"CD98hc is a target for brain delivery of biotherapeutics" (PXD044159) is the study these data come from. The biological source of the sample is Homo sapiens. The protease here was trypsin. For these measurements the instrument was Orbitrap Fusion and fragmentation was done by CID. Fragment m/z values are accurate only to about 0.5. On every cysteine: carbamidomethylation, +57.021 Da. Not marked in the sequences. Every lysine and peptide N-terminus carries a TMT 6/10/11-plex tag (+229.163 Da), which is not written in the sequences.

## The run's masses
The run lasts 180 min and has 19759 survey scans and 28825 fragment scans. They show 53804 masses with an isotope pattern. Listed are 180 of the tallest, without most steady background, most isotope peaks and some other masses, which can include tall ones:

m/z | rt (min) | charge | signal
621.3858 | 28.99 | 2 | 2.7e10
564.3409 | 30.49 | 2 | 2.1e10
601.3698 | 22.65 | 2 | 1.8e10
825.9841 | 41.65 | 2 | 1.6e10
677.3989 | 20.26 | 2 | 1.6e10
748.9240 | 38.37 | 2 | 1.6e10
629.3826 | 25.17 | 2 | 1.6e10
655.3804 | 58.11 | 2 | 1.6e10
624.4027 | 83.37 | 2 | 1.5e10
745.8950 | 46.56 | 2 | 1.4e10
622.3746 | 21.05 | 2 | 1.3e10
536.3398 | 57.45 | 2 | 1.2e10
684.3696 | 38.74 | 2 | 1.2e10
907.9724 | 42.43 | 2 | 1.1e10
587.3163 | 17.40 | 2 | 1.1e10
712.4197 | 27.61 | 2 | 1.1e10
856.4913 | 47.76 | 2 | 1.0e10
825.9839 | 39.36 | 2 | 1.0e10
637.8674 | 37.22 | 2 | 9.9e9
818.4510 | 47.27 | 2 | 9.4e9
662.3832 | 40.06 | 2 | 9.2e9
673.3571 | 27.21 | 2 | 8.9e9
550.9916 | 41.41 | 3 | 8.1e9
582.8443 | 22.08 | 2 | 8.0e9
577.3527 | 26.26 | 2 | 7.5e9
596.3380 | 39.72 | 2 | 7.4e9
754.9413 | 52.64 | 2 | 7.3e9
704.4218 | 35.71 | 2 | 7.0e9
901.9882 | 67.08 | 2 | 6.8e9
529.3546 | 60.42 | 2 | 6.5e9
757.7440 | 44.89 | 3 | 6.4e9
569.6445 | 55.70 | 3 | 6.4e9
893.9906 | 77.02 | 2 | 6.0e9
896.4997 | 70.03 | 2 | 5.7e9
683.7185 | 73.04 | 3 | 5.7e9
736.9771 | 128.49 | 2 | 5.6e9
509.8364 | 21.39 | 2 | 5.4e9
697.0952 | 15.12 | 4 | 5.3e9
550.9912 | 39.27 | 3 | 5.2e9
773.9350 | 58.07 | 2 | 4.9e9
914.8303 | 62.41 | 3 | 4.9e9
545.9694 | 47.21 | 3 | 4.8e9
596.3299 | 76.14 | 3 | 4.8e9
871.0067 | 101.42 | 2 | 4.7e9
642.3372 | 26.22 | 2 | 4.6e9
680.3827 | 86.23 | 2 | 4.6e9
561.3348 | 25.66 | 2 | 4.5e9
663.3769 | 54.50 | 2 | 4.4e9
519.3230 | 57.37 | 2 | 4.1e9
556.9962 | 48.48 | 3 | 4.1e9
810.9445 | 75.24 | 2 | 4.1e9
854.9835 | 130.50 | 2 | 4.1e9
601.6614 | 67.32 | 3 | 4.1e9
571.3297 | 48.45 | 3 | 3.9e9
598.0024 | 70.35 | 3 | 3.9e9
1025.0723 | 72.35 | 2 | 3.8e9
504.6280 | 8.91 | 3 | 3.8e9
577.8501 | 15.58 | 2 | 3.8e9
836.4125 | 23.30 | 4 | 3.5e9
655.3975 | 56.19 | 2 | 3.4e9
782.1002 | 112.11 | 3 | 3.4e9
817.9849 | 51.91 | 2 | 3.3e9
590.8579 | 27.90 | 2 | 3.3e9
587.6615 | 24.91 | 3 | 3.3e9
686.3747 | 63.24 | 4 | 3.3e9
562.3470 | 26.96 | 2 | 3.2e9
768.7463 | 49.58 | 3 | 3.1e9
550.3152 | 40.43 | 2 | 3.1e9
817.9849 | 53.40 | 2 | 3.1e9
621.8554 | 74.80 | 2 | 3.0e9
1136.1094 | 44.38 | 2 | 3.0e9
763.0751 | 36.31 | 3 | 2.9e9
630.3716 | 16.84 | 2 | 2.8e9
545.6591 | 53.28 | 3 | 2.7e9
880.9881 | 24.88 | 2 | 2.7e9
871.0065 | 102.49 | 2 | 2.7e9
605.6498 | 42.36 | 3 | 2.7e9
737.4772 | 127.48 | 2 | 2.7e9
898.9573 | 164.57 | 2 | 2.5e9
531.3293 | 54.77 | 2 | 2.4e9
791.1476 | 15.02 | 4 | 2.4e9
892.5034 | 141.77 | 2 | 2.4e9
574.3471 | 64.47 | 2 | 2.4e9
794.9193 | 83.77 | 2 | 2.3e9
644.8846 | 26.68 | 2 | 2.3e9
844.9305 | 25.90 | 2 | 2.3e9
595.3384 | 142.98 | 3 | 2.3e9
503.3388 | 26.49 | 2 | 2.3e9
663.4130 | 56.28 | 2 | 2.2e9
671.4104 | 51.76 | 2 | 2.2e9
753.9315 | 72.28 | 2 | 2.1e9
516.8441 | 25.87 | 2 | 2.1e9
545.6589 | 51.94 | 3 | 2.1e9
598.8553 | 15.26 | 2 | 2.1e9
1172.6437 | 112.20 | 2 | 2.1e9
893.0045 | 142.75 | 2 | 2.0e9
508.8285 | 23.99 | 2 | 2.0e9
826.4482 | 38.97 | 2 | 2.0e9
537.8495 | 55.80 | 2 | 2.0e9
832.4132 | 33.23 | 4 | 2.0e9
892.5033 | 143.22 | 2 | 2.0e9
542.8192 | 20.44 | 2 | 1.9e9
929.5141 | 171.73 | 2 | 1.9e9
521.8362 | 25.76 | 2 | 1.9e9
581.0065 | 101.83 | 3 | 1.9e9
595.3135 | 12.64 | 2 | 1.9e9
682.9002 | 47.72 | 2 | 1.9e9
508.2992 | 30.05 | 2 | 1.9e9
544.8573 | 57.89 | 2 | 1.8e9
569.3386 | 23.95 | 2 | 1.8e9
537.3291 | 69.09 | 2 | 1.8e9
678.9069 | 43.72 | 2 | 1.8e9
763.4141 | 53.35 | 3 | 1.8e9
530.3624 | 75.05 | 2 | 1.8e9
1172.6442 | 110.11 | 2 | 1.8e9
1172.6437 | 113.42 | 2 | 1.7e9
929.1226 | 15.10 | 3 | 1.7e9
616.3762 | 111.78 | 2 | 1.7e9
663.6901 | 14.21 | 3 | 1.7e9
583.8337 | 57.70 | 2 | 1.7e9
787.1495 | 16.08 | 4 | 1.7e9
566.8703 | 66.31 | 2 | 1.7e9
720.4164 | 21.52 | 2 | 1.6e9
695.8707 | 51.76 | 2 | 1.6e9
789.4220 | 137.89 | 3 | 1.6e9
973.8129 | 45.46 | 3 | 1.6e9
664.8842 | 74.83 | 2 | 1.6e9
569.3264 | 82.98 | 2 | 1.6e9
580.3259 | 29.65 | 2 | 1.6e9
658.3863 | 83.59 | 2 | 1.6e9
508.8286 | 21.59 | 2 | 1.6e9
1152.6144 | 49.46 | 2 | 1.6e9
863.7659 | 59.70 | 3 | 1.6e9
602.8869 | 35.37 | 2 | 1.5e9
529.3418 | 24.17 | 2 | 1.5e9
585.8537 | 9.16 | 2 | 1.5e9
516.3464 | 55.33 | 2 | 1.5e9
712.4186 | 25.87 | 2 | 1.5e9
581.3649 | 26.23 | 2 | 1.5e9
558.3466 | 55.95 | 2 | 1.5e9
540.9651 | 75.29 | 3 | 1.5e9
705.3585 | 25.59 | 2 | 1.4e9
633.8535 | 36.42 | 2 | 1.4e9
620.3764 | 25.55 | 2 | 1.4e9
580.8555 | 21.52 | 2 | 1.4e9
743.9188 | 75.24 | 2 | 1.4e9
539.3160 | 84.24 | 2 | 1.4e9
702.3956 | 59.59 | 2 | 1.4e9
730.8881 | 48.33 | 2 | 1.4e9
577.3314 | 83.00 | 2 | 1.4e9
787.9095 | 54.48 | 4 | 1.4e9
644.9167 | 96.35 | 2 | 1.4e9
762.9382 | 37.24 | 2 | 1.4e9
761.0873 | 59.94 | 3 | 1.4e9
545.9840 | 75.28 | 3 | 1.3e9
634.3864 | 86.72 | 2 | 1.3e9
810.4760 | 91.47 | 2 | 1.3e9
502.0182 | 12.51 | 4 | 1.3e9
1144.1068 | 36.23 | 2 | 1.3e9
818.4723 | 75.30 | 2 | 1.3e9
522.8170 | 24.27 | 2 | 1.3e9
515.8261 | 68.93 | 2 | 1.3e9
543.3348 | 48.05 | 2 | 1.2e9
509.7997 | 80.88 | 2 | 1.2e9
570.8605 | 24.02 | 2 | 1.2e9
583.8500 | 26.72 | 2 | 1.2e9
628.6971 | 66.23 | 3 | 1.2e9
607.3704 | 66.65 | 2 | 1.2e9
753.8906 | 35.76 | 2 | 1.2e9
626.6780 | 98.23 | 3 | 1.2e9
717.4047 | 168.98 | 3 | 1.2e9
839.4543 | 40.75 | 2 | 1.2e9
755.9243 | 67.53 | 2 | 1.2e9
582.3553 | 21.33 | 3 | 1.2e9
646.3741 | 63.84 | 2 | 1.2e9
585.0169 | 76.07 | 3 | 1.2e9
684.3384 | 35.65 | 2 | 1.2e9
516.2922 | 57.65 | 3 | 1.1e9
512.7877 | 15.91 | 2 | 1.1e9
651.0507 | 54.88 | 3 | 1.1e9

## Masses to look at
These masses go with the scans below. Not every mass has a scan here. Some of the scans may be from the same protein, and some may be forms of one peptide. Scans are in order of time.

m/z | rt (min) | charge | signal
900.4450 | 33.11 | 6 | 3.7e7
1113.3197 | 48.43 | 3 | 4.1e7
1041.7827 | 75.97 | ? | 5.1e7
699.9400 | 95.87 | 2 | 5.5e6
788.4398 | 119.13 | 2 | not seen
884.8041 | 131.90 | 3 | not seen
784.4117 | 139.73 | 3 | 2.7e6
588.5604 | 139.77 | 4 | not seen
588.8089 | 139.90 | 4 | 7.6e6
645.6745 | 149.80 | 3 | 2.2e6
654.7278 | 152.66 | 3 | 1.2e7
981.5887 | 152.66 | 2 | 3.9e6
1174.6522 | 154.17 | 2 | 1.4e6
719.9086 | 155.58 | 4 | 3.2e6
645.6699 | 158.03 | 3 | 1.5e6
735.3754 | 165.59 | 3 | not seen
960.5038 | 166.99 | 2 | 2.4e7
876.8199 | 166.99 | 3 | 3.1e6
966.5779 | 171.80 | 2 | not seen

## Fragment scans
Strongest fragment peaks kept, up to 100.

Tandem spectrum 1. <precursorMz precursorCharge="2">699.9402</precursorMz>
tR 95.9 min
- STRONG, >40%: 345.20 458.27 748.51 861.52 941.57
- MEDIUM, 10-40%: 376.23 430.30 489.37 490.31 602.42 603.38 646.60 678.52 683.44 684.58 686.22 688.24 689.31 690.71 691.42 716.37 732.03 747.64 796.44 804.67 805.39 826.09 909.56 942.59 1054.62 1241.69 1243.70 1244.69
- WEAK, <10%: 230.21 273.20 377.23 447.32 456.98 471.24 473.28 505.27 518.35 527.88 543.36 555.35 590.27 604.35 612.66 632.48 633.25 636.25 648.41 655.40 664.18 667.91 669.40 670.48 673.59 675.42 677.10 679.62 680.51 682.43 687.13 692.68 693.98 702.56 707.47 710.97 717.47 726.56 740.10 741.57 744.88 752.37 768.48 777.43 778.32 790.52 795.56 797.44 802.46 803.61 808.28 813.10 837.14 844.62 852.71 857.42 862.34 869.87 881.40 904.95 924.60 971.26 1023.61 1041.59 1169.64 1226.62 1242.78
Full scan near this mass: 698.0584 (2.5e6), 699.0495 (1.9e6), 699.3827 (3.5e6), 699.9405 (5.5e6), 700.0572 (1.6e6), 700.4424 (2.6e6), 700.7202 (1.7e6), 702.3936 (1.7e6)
Peptide call: DLPQIINK (0.99)
Labelled peaks: 345.20 = b1, 376.23 = y1, 377.23 = y1 13C, 430.30 = a2, 458.27 = b2, 471.24 = y6^2, 473.28 = y2-NH3, 490.31 = y2, 527.88 = y7^2, 555.35 = b3, 603.38 = y3, 604.35 = y3 13C, 655.40 = a4, 683.44 = b4, 684.58 = b4 13C, 716.37 = y4, 717.47 = y4 13C, 768.48 = a5, 796.44 = b5, 797.44 = b5 13C, 844.62 = y5, 909.56 = b6, 924.60 = y6-NH3, 941.57 = y6, 942.59 = y6 13C, 1023.61 = b7, 1054.62 = y7

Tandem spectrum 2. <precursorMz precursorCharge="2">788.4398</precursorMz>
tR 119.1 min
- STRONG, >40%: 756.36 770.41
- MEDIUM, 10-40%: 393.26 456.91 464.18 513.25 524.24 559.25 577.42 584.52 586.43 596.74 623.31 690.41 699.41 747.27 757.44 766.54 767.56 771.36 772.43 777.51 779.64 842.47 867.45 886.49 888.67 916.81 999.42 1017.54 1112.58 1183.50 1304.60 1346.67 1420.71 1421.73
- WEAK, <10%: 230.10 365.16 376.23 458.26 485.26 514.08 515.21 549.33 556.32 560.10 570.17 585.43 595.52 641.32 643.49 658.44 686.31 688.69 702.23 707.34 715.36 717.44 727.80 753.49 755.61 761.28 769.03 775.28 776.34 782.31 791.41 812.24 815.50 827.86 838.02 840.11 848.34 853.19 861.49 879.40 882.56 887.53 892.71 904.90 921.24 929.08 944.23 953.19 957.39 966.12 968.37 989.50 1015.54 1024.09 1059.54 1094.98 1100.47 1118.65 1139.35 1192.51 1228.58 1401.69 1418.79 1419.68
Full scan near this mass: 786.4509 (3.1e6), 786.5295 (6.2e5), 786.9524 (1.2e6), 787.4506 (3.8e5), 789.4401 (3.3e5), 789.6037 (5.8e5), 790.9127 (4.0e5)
Peptide call: YAILTPETWPR (0.99)
Labelled peaks: 365.16 = a1, 393.26 = b1, 458.26 = y3, 464.18 = b2, 549.33 = a3, 559.25 = y4, 560.10 = y4 13C, 577.42 = b3, 690.41 = b4, 779.64 = precursor-H2O^2, 791.41 = b5, 886.49 = y7, 887.53 = y7 13C, 888.67 = b6, 999.42 = y8, 1017.54 = b7, 1100.47 = b8-H2O, 1112.58 = y9, 1118.65 = b8, 1183.50 = y10, 1304.60 = b9, 1401.69 = b10

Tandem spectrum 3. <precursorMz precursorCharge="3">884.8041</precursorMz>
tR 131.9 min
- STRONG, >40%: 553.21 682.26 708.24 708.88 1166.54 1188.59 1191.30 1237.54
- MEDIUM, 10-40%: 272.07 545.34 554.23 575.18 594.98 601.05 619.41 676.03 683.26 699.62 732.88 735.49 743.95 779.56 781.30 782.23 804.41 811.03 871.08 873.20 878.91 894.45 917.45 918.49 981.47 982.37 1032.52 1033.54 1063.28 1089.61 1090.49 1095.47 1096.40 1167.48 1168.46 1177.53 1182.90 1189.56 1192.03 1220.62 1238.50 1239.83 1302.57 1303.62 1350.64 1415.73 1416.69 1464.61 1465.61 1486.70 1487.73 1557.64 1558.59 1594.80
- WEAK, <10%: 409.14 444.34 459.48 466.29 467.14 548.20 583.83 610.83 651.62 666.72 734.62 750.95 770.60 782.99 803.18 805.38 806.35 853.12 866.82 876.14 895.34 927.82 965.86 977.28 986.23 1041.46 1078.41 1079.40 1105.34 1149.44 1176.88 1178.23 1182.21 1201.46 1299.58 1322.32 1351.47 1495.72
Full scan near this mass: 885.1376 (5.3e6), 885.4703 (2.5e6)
Peptide call: TLMTQIDGVNLAANSLVESGHPR (0.99)
Labelled peaks: 272.07 = y2, 409.14 = y3, 444.34 = b2, 466.29 = y4, 545.34 = b8^2, 548.20 = y10^2, 553.21 = y5, 554.23 = y5 13C, 583.83 = y11^2, 619.41 = y12^2, 676.03 = y13^2, 682.26 = y6, 683.26 = y6 13C, 708.24 = b11^2, 732.88 = y14^2, 743.95 = b12^2, 770.60 = b13-H2O^2, 779.56 = b13^2, 781.30 = y7, 782.23 = y7 13C, 804.41 = b5, 805.38 = b5 13C, 811.03 = y16^2, 871.08 = b15-H2O^2, 878.91 = precursor-H2O^3, 894.45 = y8, 895.34 = y8 13C, 917.45 = b6, 918.49 = b6 13C, 981.47 = y9, 986.23 = b17^2, 1032.52 = b7, 1033.54 = b7 13C, 1041.46 = b18-H2O^2, 1078.41 = y10-NH3, 1089.61 = b8, 1090.49 = b8 13C, 1095.47 = y10, 1096.40 = y10 13C, 1149.44 = y11-NH3, 1166.54 = y11, 1167.48 = y11 13C, 1182.21 = b21-H2O^2, 1188.59 = b9, 1189.56 = b9 13C, 1191.30 = b21^2, 1237.54 = y12, 1238.50 = y12 13C, 1239.83 = b22^2, 1302.57 = b10, 1303.62 = b10 13C, 1350.64 = y13, 1351.47 = y13 13C, 1415.73 = b11, 1416.69 = b11 13C, 1464.61 = y14, 1465.61 = y14 13C, 1486.70 = b12, 1487.73 = b12 13C, 1557.64 = b13, 1558.59 = b13 13C

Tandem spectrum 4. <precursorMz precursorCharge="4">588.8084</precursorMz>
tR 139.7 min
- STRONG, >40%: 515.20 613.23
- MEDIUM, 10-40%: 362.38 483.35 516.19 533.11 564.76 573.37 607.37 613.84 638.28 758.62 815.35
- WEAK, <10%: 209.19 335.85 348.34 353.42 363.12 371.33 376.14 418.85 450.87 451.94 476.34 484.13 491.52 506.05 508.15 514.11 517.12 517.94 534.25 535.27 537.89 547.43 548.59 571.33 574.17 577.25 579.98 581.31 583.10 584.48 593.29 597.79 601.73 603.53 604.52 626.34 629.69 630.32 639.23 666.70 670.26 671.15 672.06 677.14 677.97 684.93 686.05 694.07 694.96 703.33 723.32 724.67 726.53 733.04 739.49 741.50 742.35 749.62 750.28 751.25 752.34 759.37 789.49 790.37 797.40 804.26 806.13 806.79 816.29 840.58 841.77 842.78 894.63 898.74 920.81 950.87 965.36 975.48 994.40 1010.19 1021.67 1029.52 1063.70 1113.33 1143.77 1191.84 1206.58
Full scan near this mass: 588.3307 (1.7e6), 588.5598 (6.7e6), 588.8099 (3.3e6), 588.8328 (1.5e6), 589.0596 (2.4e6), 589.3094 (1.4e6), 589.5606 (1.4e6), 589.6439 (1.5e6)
Peptide call: GLDAHLEQIFQEAHGMVAR with an M+1 precursor (0.85)
Labelled peaks: 362.38 = b5^2, 371.33 = y7^2, 483.35 = b7^2, 515.20 = b3, 516.19 = b3 13C, 533.11 = y5, 534.25 = y5 13C, 547.43 = b8^2, 564.76 = y10-NH3^2 or y10-H2O^2, 573.37 = y10^2, 613.23 = y16^3, 629.69 = y11^2, 670.26 = y6, 694.07 = y12^2, 758.62 = y13^2, 806.13 = b12^2 or y14-H2O^2, 815.35 = y14^2, 965.36 = b7

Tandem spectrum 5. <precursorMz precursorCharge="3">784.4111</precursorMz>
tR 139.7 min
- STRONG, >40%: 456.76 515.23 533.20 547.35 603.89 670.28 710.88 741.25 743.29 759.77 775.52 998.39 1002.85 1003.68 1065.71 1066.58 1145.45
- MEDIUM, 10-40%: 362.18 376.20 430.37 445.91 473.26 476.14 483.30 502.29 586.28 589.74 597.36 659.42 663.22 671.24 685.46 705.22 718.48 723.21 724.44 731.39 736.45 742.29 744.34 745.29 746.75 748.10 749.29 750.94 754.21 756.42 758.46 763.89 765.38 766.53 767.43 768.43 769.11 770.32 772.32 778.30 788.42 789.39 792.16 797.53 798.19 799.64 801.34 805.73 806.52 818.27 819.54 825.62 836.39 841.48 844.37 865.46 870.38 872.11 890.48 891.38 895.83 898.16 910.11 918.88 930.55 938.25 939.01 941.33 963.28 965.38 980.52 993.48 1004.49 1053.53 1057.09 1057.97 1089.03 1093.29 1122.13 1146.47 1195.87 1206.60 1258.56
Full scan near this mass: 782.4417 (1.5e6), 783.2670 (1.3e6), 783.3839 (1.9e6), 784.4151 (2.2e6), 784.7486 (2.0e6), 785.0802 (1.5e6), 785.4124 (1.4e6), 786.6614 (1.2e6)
Peptide call: GLDAHLEQIFQEAHGMVAR (0.99)
Labelled peaks: 362.18 = b5^2, 476.14 = y4, 483.30 = b7^2, 515.23 = b3, 533.20 = y5, 547.35 = b8^2, 586.28 = b4, 603.89 = b9^2, 670.28 = y6, 671.24 = y6 13C, 741.25 = y7 or b11^2, 758.46 = y13^2, 805.73 = b12^2, 836.39 = b6, 841.48 = b13^2, 870.38 = y8, 910.11 = b14^2, 918.88 = y16^2, 965.38 = b7, 998.39 = y9, 1053.53 = b17^2, 1089.03 = b18^2, 1145.45 = y10, 1146.47 = y10 13C, 1206.60 = b9, 1258.56 = y11

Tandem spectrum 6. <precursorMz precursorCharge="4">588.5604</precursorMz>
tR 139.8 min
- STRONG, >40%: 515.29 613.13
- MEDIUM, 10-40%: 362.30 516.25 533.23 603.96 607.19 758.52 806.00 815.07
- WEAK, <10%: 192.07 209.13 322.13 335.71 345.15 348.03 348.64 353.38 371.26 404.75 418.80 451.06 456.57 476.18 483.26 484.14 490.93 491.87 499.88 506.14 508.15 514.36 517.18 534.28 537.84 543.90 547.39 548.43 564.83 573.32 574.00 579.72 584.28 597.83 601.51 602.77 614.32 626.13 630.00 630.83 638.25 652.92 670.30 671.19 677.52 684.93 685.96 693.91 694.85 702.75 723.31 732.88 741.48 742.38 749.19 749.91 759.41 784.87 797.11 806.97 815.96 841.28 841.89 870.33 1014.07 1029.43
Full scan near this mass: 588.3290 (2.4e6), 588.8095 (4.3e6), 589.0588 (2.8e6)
Same neutral mass as scan 5, at another charge and at about the same time. The peaks in common include scan 5's b3, b5^2, b7^2, b8^2, b9^2, y5, y6 and y13^2.
Peptide call: GLDAHLEQIFQEAHGMVAR (0.99)
Labelled peaks: 335.71 = y6^2, 362.30 = b5^2, 371.26 = y7^2, 418.80 = b6^2, 483.26 = b7^2, 515.29 = b3, 516.25 = b3 13C, 533.23 = y5, 534.28 = y5 13C, 547.39 = b8^2, 573.32 = y10^2, 603.96 = b9^2, 607.19 = b14^3 or y16-H2O^3, 613.13 = y16^3, 630.00 = y11^2, 670.30 = y6, 671.19 = y6 13C, 677.52 = b10^2, 693.91 = y12^2, 758.52 = y13^2, 806.00 = b12^2 or y14-H2O^2, 815.07 = y14^2

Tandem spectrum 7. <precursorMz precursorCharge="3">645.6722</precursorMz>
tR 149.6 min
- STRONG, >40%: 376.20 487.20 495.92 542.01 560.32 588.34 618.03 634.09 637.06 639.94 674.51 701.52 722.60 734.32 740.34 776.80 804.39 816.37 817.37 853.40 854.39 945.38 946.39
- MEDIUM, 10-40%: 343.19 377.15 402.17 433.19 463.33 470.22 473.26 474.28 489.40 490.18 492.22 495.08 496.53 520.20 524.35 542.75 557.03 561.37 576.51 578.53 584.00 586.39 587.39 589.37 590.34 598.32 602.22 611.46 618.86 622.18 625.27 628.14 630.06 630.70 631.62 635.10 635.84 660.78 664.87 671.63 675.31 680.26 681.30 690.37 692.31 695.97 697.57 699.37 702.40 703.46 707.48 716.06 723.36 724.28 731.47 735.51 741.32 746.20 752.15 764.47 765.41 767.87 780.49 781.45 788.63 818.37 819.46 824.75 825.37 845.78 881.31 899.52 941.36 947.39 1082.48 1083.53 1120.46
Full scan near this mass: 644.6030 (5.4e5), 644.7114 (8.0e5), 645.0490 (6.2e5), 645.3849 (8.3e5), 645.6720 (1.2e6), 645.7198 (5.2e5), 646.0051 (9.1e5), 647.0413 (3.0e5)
Peptide call: FN[Deamidated]TFIHEDIWNIR (0.98)
Labelled peaks: 402.17 = y3, 473.26 = y7^2, 492.22 = b2, 495.92 = b6^2, 542.01 = y8^2, 560.32 = b7^2, 588.34 = y4, 598.32 = y9^2, 618.03 = b8^2, 639.94 = precursor-H2O^3, 674.51 = b9^2, 722.60 = y11^2, 740.34 = b4, 741.32 = b4 13C, 816.37 = y6, 853.40 = b5, 854.39 = b5 13C, 945.38 = y7, 1082.48 = y8

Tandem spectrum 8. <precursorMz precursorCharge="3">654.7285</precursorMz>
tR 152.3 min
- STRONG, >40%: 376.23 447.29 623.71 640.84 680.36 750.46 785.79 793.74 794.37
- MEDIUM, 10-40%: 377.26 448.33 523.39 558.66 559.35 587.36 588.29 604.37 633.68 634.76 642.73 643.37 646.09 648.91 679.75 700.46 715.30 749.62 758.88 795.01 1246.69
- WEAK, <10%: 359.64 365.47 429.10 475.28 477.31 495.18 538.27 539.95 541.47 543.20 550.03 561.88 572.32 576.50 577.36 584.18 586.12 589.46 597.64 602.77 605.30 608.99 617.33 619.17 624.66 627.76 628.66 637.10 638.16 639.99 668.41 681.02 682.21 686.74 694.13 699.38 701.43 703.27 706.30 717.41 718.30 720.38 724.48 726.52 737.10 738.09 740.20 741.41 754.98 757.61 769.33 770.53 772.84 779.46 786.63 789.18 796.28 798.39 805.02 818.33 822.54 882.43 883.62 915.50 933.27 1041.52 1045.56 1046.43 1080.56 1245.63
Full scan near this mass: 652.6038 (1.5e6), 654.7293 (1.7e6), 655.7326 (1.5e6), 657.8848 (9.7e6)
Peptide call: VLTPELYAELR[Deamidated]AK (0.90)
Labelled peaks: 376.23 = y1, 377.26 = y1 13C, 447.29 = y2, 448.33 = y2 13C, 523.39 = b7^2, 558.66 = b8^2, 587.36 = y3-NH3, 604.37 = y3, 623.71 = b9^2, 648.91 = precursor-H2O^3, 680.36 = b10^2, 700.46 = y4-NH3, 717.41 = y4, 749.62 = b11-H2O^2, 758.88 = b11^2, 769.33 = b5, 794.37 = b12^2, 882.43 = b6, 883.62 = b6 13C, 1045.56 = b7, 1080.56 = y7, 1245.63 = b9

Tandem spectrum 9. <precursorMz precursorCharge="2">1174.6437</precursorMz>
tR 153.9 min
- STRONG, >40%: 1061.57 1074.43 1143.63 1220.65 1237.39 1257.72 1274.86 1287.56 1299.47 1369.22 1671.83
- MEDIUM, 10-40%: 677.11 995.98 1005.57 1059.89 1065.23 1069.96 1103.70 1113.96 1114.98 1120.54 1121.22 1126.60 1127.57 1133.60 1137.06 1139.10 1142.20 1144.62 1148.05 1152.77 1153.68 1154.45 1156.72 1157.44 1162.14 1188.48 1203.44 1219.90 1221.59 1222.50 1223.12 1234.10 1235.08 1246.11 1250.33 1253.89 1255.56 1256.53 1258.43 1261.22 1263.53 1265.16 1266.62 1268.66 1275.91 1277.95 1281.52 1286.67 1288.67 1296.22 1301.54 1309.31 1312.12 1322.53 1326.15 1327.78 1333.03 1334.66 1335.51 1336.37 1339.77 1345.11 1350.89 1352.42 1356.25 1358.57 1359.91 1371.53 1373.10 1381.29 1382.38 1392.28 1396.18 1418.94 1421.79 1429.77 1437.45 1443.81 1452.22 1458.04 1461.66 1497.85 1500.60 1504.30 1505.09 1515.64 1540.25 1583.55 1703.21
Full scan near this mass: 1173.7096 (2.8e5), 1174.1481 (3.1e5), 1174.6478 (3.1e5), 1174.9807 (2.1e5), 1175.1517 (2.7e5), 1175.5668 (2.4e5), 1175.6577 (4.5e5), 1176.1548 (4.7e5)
Peptide call: GDCDGVQINVPITFQVK (0.85)
Labelled peaks: 677.11 = b4, 1061.57 = y7, 1074.43 = b8, 1188.48 = b9, 1274.86 = y9, 1275.91 = y9 13C, 1287.56 = b10, 1288.67 = b10 13C, 1671.83 = y13

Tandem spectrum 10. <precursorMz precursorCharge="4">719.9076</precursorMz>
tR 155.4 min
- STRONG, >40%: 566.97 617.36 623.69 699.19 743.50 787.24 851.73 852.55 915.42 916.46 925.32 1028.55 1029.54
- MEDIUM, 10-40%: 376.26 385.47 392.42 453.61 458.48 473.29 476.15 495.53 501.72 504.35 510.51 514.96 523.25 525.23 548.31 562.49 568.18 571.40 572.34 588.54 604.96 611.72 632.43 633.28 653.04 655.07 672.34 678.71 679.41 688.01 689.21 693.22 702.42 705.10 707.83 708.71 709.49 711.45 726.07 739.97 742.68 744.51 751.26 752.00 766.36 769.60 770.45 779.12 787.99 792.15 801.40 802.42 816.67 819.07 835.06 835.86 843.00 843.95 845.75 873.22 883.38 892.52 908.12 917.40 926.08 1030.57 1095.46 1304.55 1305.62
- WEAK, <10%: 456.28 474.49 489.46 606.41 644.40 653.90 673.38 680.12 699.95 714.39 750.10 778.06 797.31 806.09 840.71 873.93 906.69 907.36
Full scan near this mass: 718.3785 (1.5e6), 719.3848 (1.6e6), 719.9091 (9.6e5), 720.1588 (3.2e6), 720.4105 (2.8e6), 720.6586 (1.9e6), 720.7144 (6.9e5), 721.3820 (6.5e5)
Peptide call: ILDTENLFEAQQLLLHHQQK (0.99)
Labelled peaks: 376.26 = y1, 456.28 = b2, 504.35 = y2, 566.97 = y7^2, 571.40 = b3, 617.36 = y13^3, 632.43 = y3, 644.40 = a4, 672.34 = b4, 673.38 = b4 13C, 679.41 = b10-H2O^2, 743.50 = b11-H2O^2, 769.60 = y17^3 or y4, 787.24 = y11^2, 801.40 = b5, 802.42 = b5 13C, 816.67 = b12^2, 851.73 = y12^2, 873.22 = b13^2, 915.42 = b6, 916.46 = b6 13C, 925.32 = y13^2, 1028.55 = b7

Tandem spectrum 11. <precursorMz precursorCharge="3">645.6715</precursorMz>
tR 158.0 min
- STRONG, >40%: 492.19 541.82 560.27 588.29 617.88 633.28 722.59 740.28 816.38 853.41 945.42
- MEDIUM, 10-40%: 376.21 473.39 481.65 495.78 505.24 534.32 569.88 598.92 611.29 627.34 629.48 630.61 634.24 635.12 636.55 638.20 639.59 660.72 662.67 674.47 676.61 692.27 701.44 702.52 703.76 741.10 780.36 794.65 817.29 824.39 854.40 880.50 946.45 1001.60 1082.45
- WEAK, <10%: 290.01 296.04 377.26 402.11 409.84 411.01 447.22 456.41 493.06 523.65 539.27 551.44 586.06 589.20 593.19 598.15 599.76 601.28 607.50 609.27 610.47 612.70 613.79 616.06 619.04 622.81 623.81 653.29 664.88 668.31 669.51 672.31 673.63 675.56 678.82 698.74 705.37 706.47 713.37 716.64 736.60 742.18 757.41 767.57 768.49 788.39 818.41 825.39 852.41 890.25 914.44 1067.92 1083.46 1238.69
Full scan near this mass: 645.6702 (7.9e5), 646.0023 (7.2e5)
The same precursor as scan 7, but 8 min later. Recurring here: scan 7's y4, y6, y7, y7^2, y8, y8^2, y9^2 and y11^2.
Peptide call: FN[Deamidated]TFIHEDIWNIR (0.99)
Labelled peaks: 402.11 = y3, 473.39 = y7^2, 492.19 = b2, 493.06 = b2 13C, 495.78 = b6^2, 541.82 = y8^2, 560.27 = b7^2, 588.29 = y4, 589.20 = y4 13C, 593.19 = b3, 598.15 = y9^2, 617.88 = b8^2, 639.59 = precursor-H2O^3, 672.31 = y10^2, 674.47 = b9^2, 701.44 = y5, 702.52 = y5 13C, 713.37 = y11-H2O^2, 722.59 = y11^2, 740.28 = b4, 741.10 = b4 13C, 767.57 = b10^2, 780.36 = y12^2, 816.38 = y6, 817.29 = y6 13C, 824.39 = b11^2, 853.41 = b5, 854.40 = b5 13C, 945.42 = y7, 946.45 = y7 13C, 1082.45 = y8, 1083.46 = y8 13C

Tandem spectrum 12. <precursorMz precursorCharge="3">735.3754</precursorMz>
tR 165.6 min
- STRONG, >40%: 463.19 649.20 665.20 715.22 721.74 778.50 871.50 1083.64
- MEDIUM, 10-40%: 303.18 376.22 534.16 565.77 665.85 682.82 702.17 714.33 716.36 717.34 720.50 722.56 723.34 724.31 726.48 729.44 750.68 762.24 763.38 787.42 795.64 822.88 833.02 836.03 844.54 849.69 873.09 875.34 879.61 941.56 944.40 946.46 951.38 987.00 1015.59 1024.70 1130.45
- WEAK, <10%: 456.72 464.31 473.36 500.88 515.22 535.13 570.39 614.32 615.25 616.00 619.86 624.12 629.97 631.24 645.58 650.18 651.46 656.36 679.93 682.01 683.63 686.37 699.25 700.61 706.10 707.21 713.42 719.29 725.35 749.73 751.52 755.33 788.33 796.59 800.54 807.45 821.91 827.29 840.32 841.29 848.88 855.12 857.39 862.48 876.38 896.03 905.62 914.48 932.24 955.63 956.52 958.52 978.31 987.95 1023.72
Peptide call: EQEVSAAWQALLDACAGR (0.90)
Labelled peaks: 303.18 = y3, 463.19 = y4, 464.31 = y4 13C, 534.16 = y5, 535.13 = y5 13C, 631.24 = y11^2 or y6-H2O, 649.20 = y6, 650.18 = y6 13C, 656.36 = b10-H2O^2, 665.20 = b10^2, 715.22 = b4, 716.36 = b4 13C, 721.74 = b11^2, 729.44 = precursor-H2O^3, 762.24 = y7, 763.38 = y7 13C, 778.50 = b12^2, 836.03 = b13^2, 857.39 = y8-H2O, 862.48 = b14-H2O^2, 871.50 = b14^2, 875.34 = y8, 876.38 = y8 13C, 944.40 = b7, 946.46 = y9, 951.38 = b15^2, 987.00 = b16^2, 1015.59 = b17^2, 1130.45 = b8

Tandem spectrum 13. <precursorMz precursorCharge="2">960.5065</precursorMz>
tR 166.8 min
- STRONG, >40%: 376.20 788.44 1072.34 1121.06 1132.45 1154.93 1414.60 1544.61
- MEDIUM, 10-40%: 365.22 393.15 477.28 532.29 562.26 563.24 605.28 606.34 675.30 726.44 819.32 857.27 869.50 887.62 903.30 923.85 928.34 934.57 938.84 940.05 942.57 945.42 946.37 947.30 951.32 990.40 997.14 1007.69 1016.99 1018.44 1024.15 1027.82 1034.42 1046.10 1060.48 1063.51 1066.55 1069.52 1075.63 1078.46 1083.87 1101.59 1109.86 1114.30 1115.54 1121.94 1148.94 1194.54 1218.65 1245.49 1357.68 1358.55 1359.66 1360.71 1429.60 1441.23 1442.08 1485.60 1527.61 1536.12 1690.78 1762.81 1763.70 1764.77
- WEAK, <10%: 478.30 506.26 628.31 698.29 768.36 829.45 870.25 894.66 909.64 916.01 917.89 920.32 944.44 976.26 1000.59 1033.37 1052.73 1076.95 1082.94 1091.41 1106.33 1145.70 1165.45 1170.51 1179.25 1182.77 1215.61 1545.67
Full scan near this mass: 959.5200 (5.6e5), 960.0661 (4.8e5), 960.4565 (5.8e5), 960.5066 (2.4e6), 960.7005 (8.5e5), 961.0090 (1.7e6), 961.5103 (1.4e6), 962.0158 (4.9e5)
Peptide call: YLGYMCDLLADK (0.99)
Labelled peaks: 365.22 = a1, 376.20 = y1, 393.15 = b1, 506.26 = b2, 532.29 = y7^2, 562.26 = y3, 563.24 = b3, 675.30 = y4, 698.29 = a4, 726.44 = b4, 788.44 = y5, 829.45 = a5, 857.27 = b5, 951.32 = precursor-H2O^2, 1063.51 = y7, 1132.45 = b7, 1194.54 = y8, 1245.49 = b8, 1357.68 = y9, 1358.55 = b9, 1359.66 = b9 13C, 1414.60 = y10, 1429.60 = b10, 1527.61 = y11, 1544.61 = b11, 1545.67 = b11 13C

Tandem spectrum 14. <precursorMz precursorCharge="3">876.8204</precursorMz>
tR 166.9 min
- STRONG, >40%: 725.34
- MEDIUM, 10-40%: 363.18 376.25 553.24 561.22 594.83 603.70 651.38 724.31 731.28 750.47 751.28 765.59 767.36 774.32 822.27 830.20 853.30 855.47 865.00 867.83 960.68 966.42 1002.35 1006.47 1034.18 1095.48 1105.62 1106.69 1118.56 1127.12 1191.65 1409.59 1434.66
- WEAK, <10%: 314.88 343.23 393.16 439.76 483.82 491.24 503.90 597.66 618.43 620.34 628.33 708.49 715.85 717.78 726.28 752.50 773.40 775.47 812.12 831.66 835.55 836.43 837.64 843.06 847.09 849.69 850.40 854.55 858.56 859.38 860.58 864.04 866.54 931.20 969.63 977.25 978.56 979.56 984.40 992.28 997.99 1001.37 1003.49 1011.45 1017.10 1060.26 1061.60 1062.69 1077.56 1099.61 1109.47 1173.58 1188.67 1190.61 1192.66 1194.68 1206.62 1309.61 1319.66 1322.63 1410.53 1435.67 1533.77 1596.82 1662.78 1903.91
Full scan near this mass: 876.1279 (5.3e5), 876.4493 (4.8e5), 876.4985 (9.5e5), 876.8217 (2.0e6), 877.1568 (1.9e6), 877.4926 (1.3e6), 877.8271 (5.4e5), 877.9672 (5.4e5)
Peptide call: YPQLFQVTLDVELQPHDK (0.99)
Labelled peaks: 363.18 = y4^2, 376.25 = y1, 393.16 = b1, 439.76 = b5^2, 483.82 = y6^2, 491.24 = y2, 553.24 = b7^2, 597.66 = y8^2, 603.70 = b8^2, 628.33 = y3, 651.38 = b9-H2O^2, 717.78 = b10^2, 725.34 = y4, 726.28 = y4 13C, 731.28 = b4, 767.36 = b11^2, 812.12 = y12^2, 836.43 = y5-NH3, 850.40 = a5, 853.30 = y5, 966.42 = y6, 1006.47 = b6, 1095.48 = y7, 1105.62 = b7, 1106.69 = b7 13C, 1109.47 = y17-H2O^2, 1127.12 = b17^2, 1194.68 = y8, 1206.62 = b8, 1309.61 = y9, 1319.66 = b9, 1434.66 = b10, 1435.67 = b10 13C, 1533.77 = b11, 1662.78 = b12, 1903.91 = b14

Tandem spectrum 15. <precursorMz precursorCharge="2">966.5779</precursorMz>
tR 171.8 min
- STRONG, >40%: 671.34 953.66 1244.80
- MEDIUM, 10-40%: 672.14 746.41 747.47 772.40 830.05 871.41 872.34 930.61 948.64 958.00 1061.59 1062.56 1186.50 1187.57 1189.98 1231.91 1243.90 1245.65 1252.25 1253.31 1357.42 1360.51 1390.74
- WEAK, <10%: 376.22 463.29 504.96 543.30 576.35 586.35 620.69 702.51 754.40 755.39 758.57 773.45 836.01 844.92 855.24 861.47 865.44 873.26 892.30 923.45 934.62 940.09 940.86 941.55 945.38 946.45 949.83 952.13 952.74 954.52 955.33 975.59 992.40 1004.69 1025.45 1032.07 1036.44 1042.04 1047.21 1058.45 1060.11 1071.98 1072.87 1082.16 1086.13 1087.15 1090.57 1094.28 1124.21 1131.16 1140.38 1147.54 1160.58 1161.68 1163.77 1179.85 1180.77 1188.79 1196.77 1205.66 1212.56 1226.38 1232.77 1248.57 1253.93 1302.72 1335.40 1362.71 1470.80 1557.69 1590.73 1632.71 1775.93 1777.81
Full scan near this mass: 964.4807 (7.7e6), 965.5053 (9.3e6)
Peptide call: ALESAAVSLDGILSK (0.99)
Labelled peaks: 376.22 = y1, 463.29 = y2, 543.30 = b3, 576.35 = y3, 671.34 = y4-H2O, 672.14 = y4-H2O 13C, 746.41 = y5, 754.40 = b6-H2O, 772.40 = b6, 773.45 = b6 13C, 861.47 = y6, 871.41 = b7, 958.00 = precursor-H2O^2, 1061.59 = y8, 1160.58 = y9, 1186.50 = b10, 1231.91 = y10, 1232.77 = y10 13C, 1302.72 = y11

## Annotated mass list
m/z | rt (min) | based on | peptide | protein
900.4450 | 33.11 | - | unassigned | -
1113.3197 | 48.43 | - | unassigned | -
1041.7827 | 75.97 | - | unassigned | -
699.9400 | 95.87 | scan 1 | DLPQIINK | SYNE1
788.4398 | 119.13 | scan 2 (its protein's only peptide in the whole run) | YAILTPETWPR | MYO1F (rests on one peptide)
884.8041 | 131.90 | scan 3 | TLMTQIDGVNLAANSLVESGHPR | SPTB
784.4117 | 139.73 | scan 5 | GLDAHLEQIFQEAHGMVAR | SPTB
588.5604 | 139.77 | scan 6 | GLDAHLEQIFQEAHGMVAR | SPTB
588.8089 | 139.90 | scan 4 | GLDAHLEQIFQEAHGMVAR with an M+1 precursor | SPTB
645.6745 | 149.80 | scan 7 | FN[Deamidated]TFIHEDIWNIR | RNASE4
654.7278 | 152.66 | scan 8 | VLTPELYAELR[Deamidated]AK | CKB
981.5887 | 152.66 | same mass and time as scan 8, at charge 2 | VLTPELYAELR[Deamidated]AK | CKB
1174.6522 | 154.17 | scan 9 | GDCDGVQINVPITFQVK | ITGB2
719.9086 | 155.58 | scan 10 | ILDTENLFEAQQLLLHHQQK | SYNE1
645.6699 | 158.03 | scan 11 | FN[Deamidated]TFIHEDIWNIR | RNASE4
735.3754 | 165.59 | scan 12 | EQEVSAAWQALLDACAGR | SPTB
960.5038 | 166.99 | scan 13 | YLGYMCDLLADK | DNAJC6
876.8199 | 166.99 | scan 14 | YPQLFQVTLDVELQPHDK | DNAJC6
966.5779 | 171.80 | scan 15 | ALESAAVSLDGILSK | SYNE1

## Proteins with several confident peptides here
- Scans 1, 10 and 15: 3 peptides of Nesprin-1 (SYNE1, Q8NF91). These scans cover residues 1262-1281, 1748-1755 and 1918-1932 of its 8797 residues.
- Scans 3, 4, 5, 6 and 12: 3 peptides of Spectrin beta chain, erythrocytic (SPTB, P11277). These scans cover residues 688-706, 899-921 and 1878-1895 of its 2137 residues.
- Scans 13 and 14: 2 peptides of Auxilin (DNAJC6, O75061). These scans cover residues 211-222 and 353-370 of its 913 residues.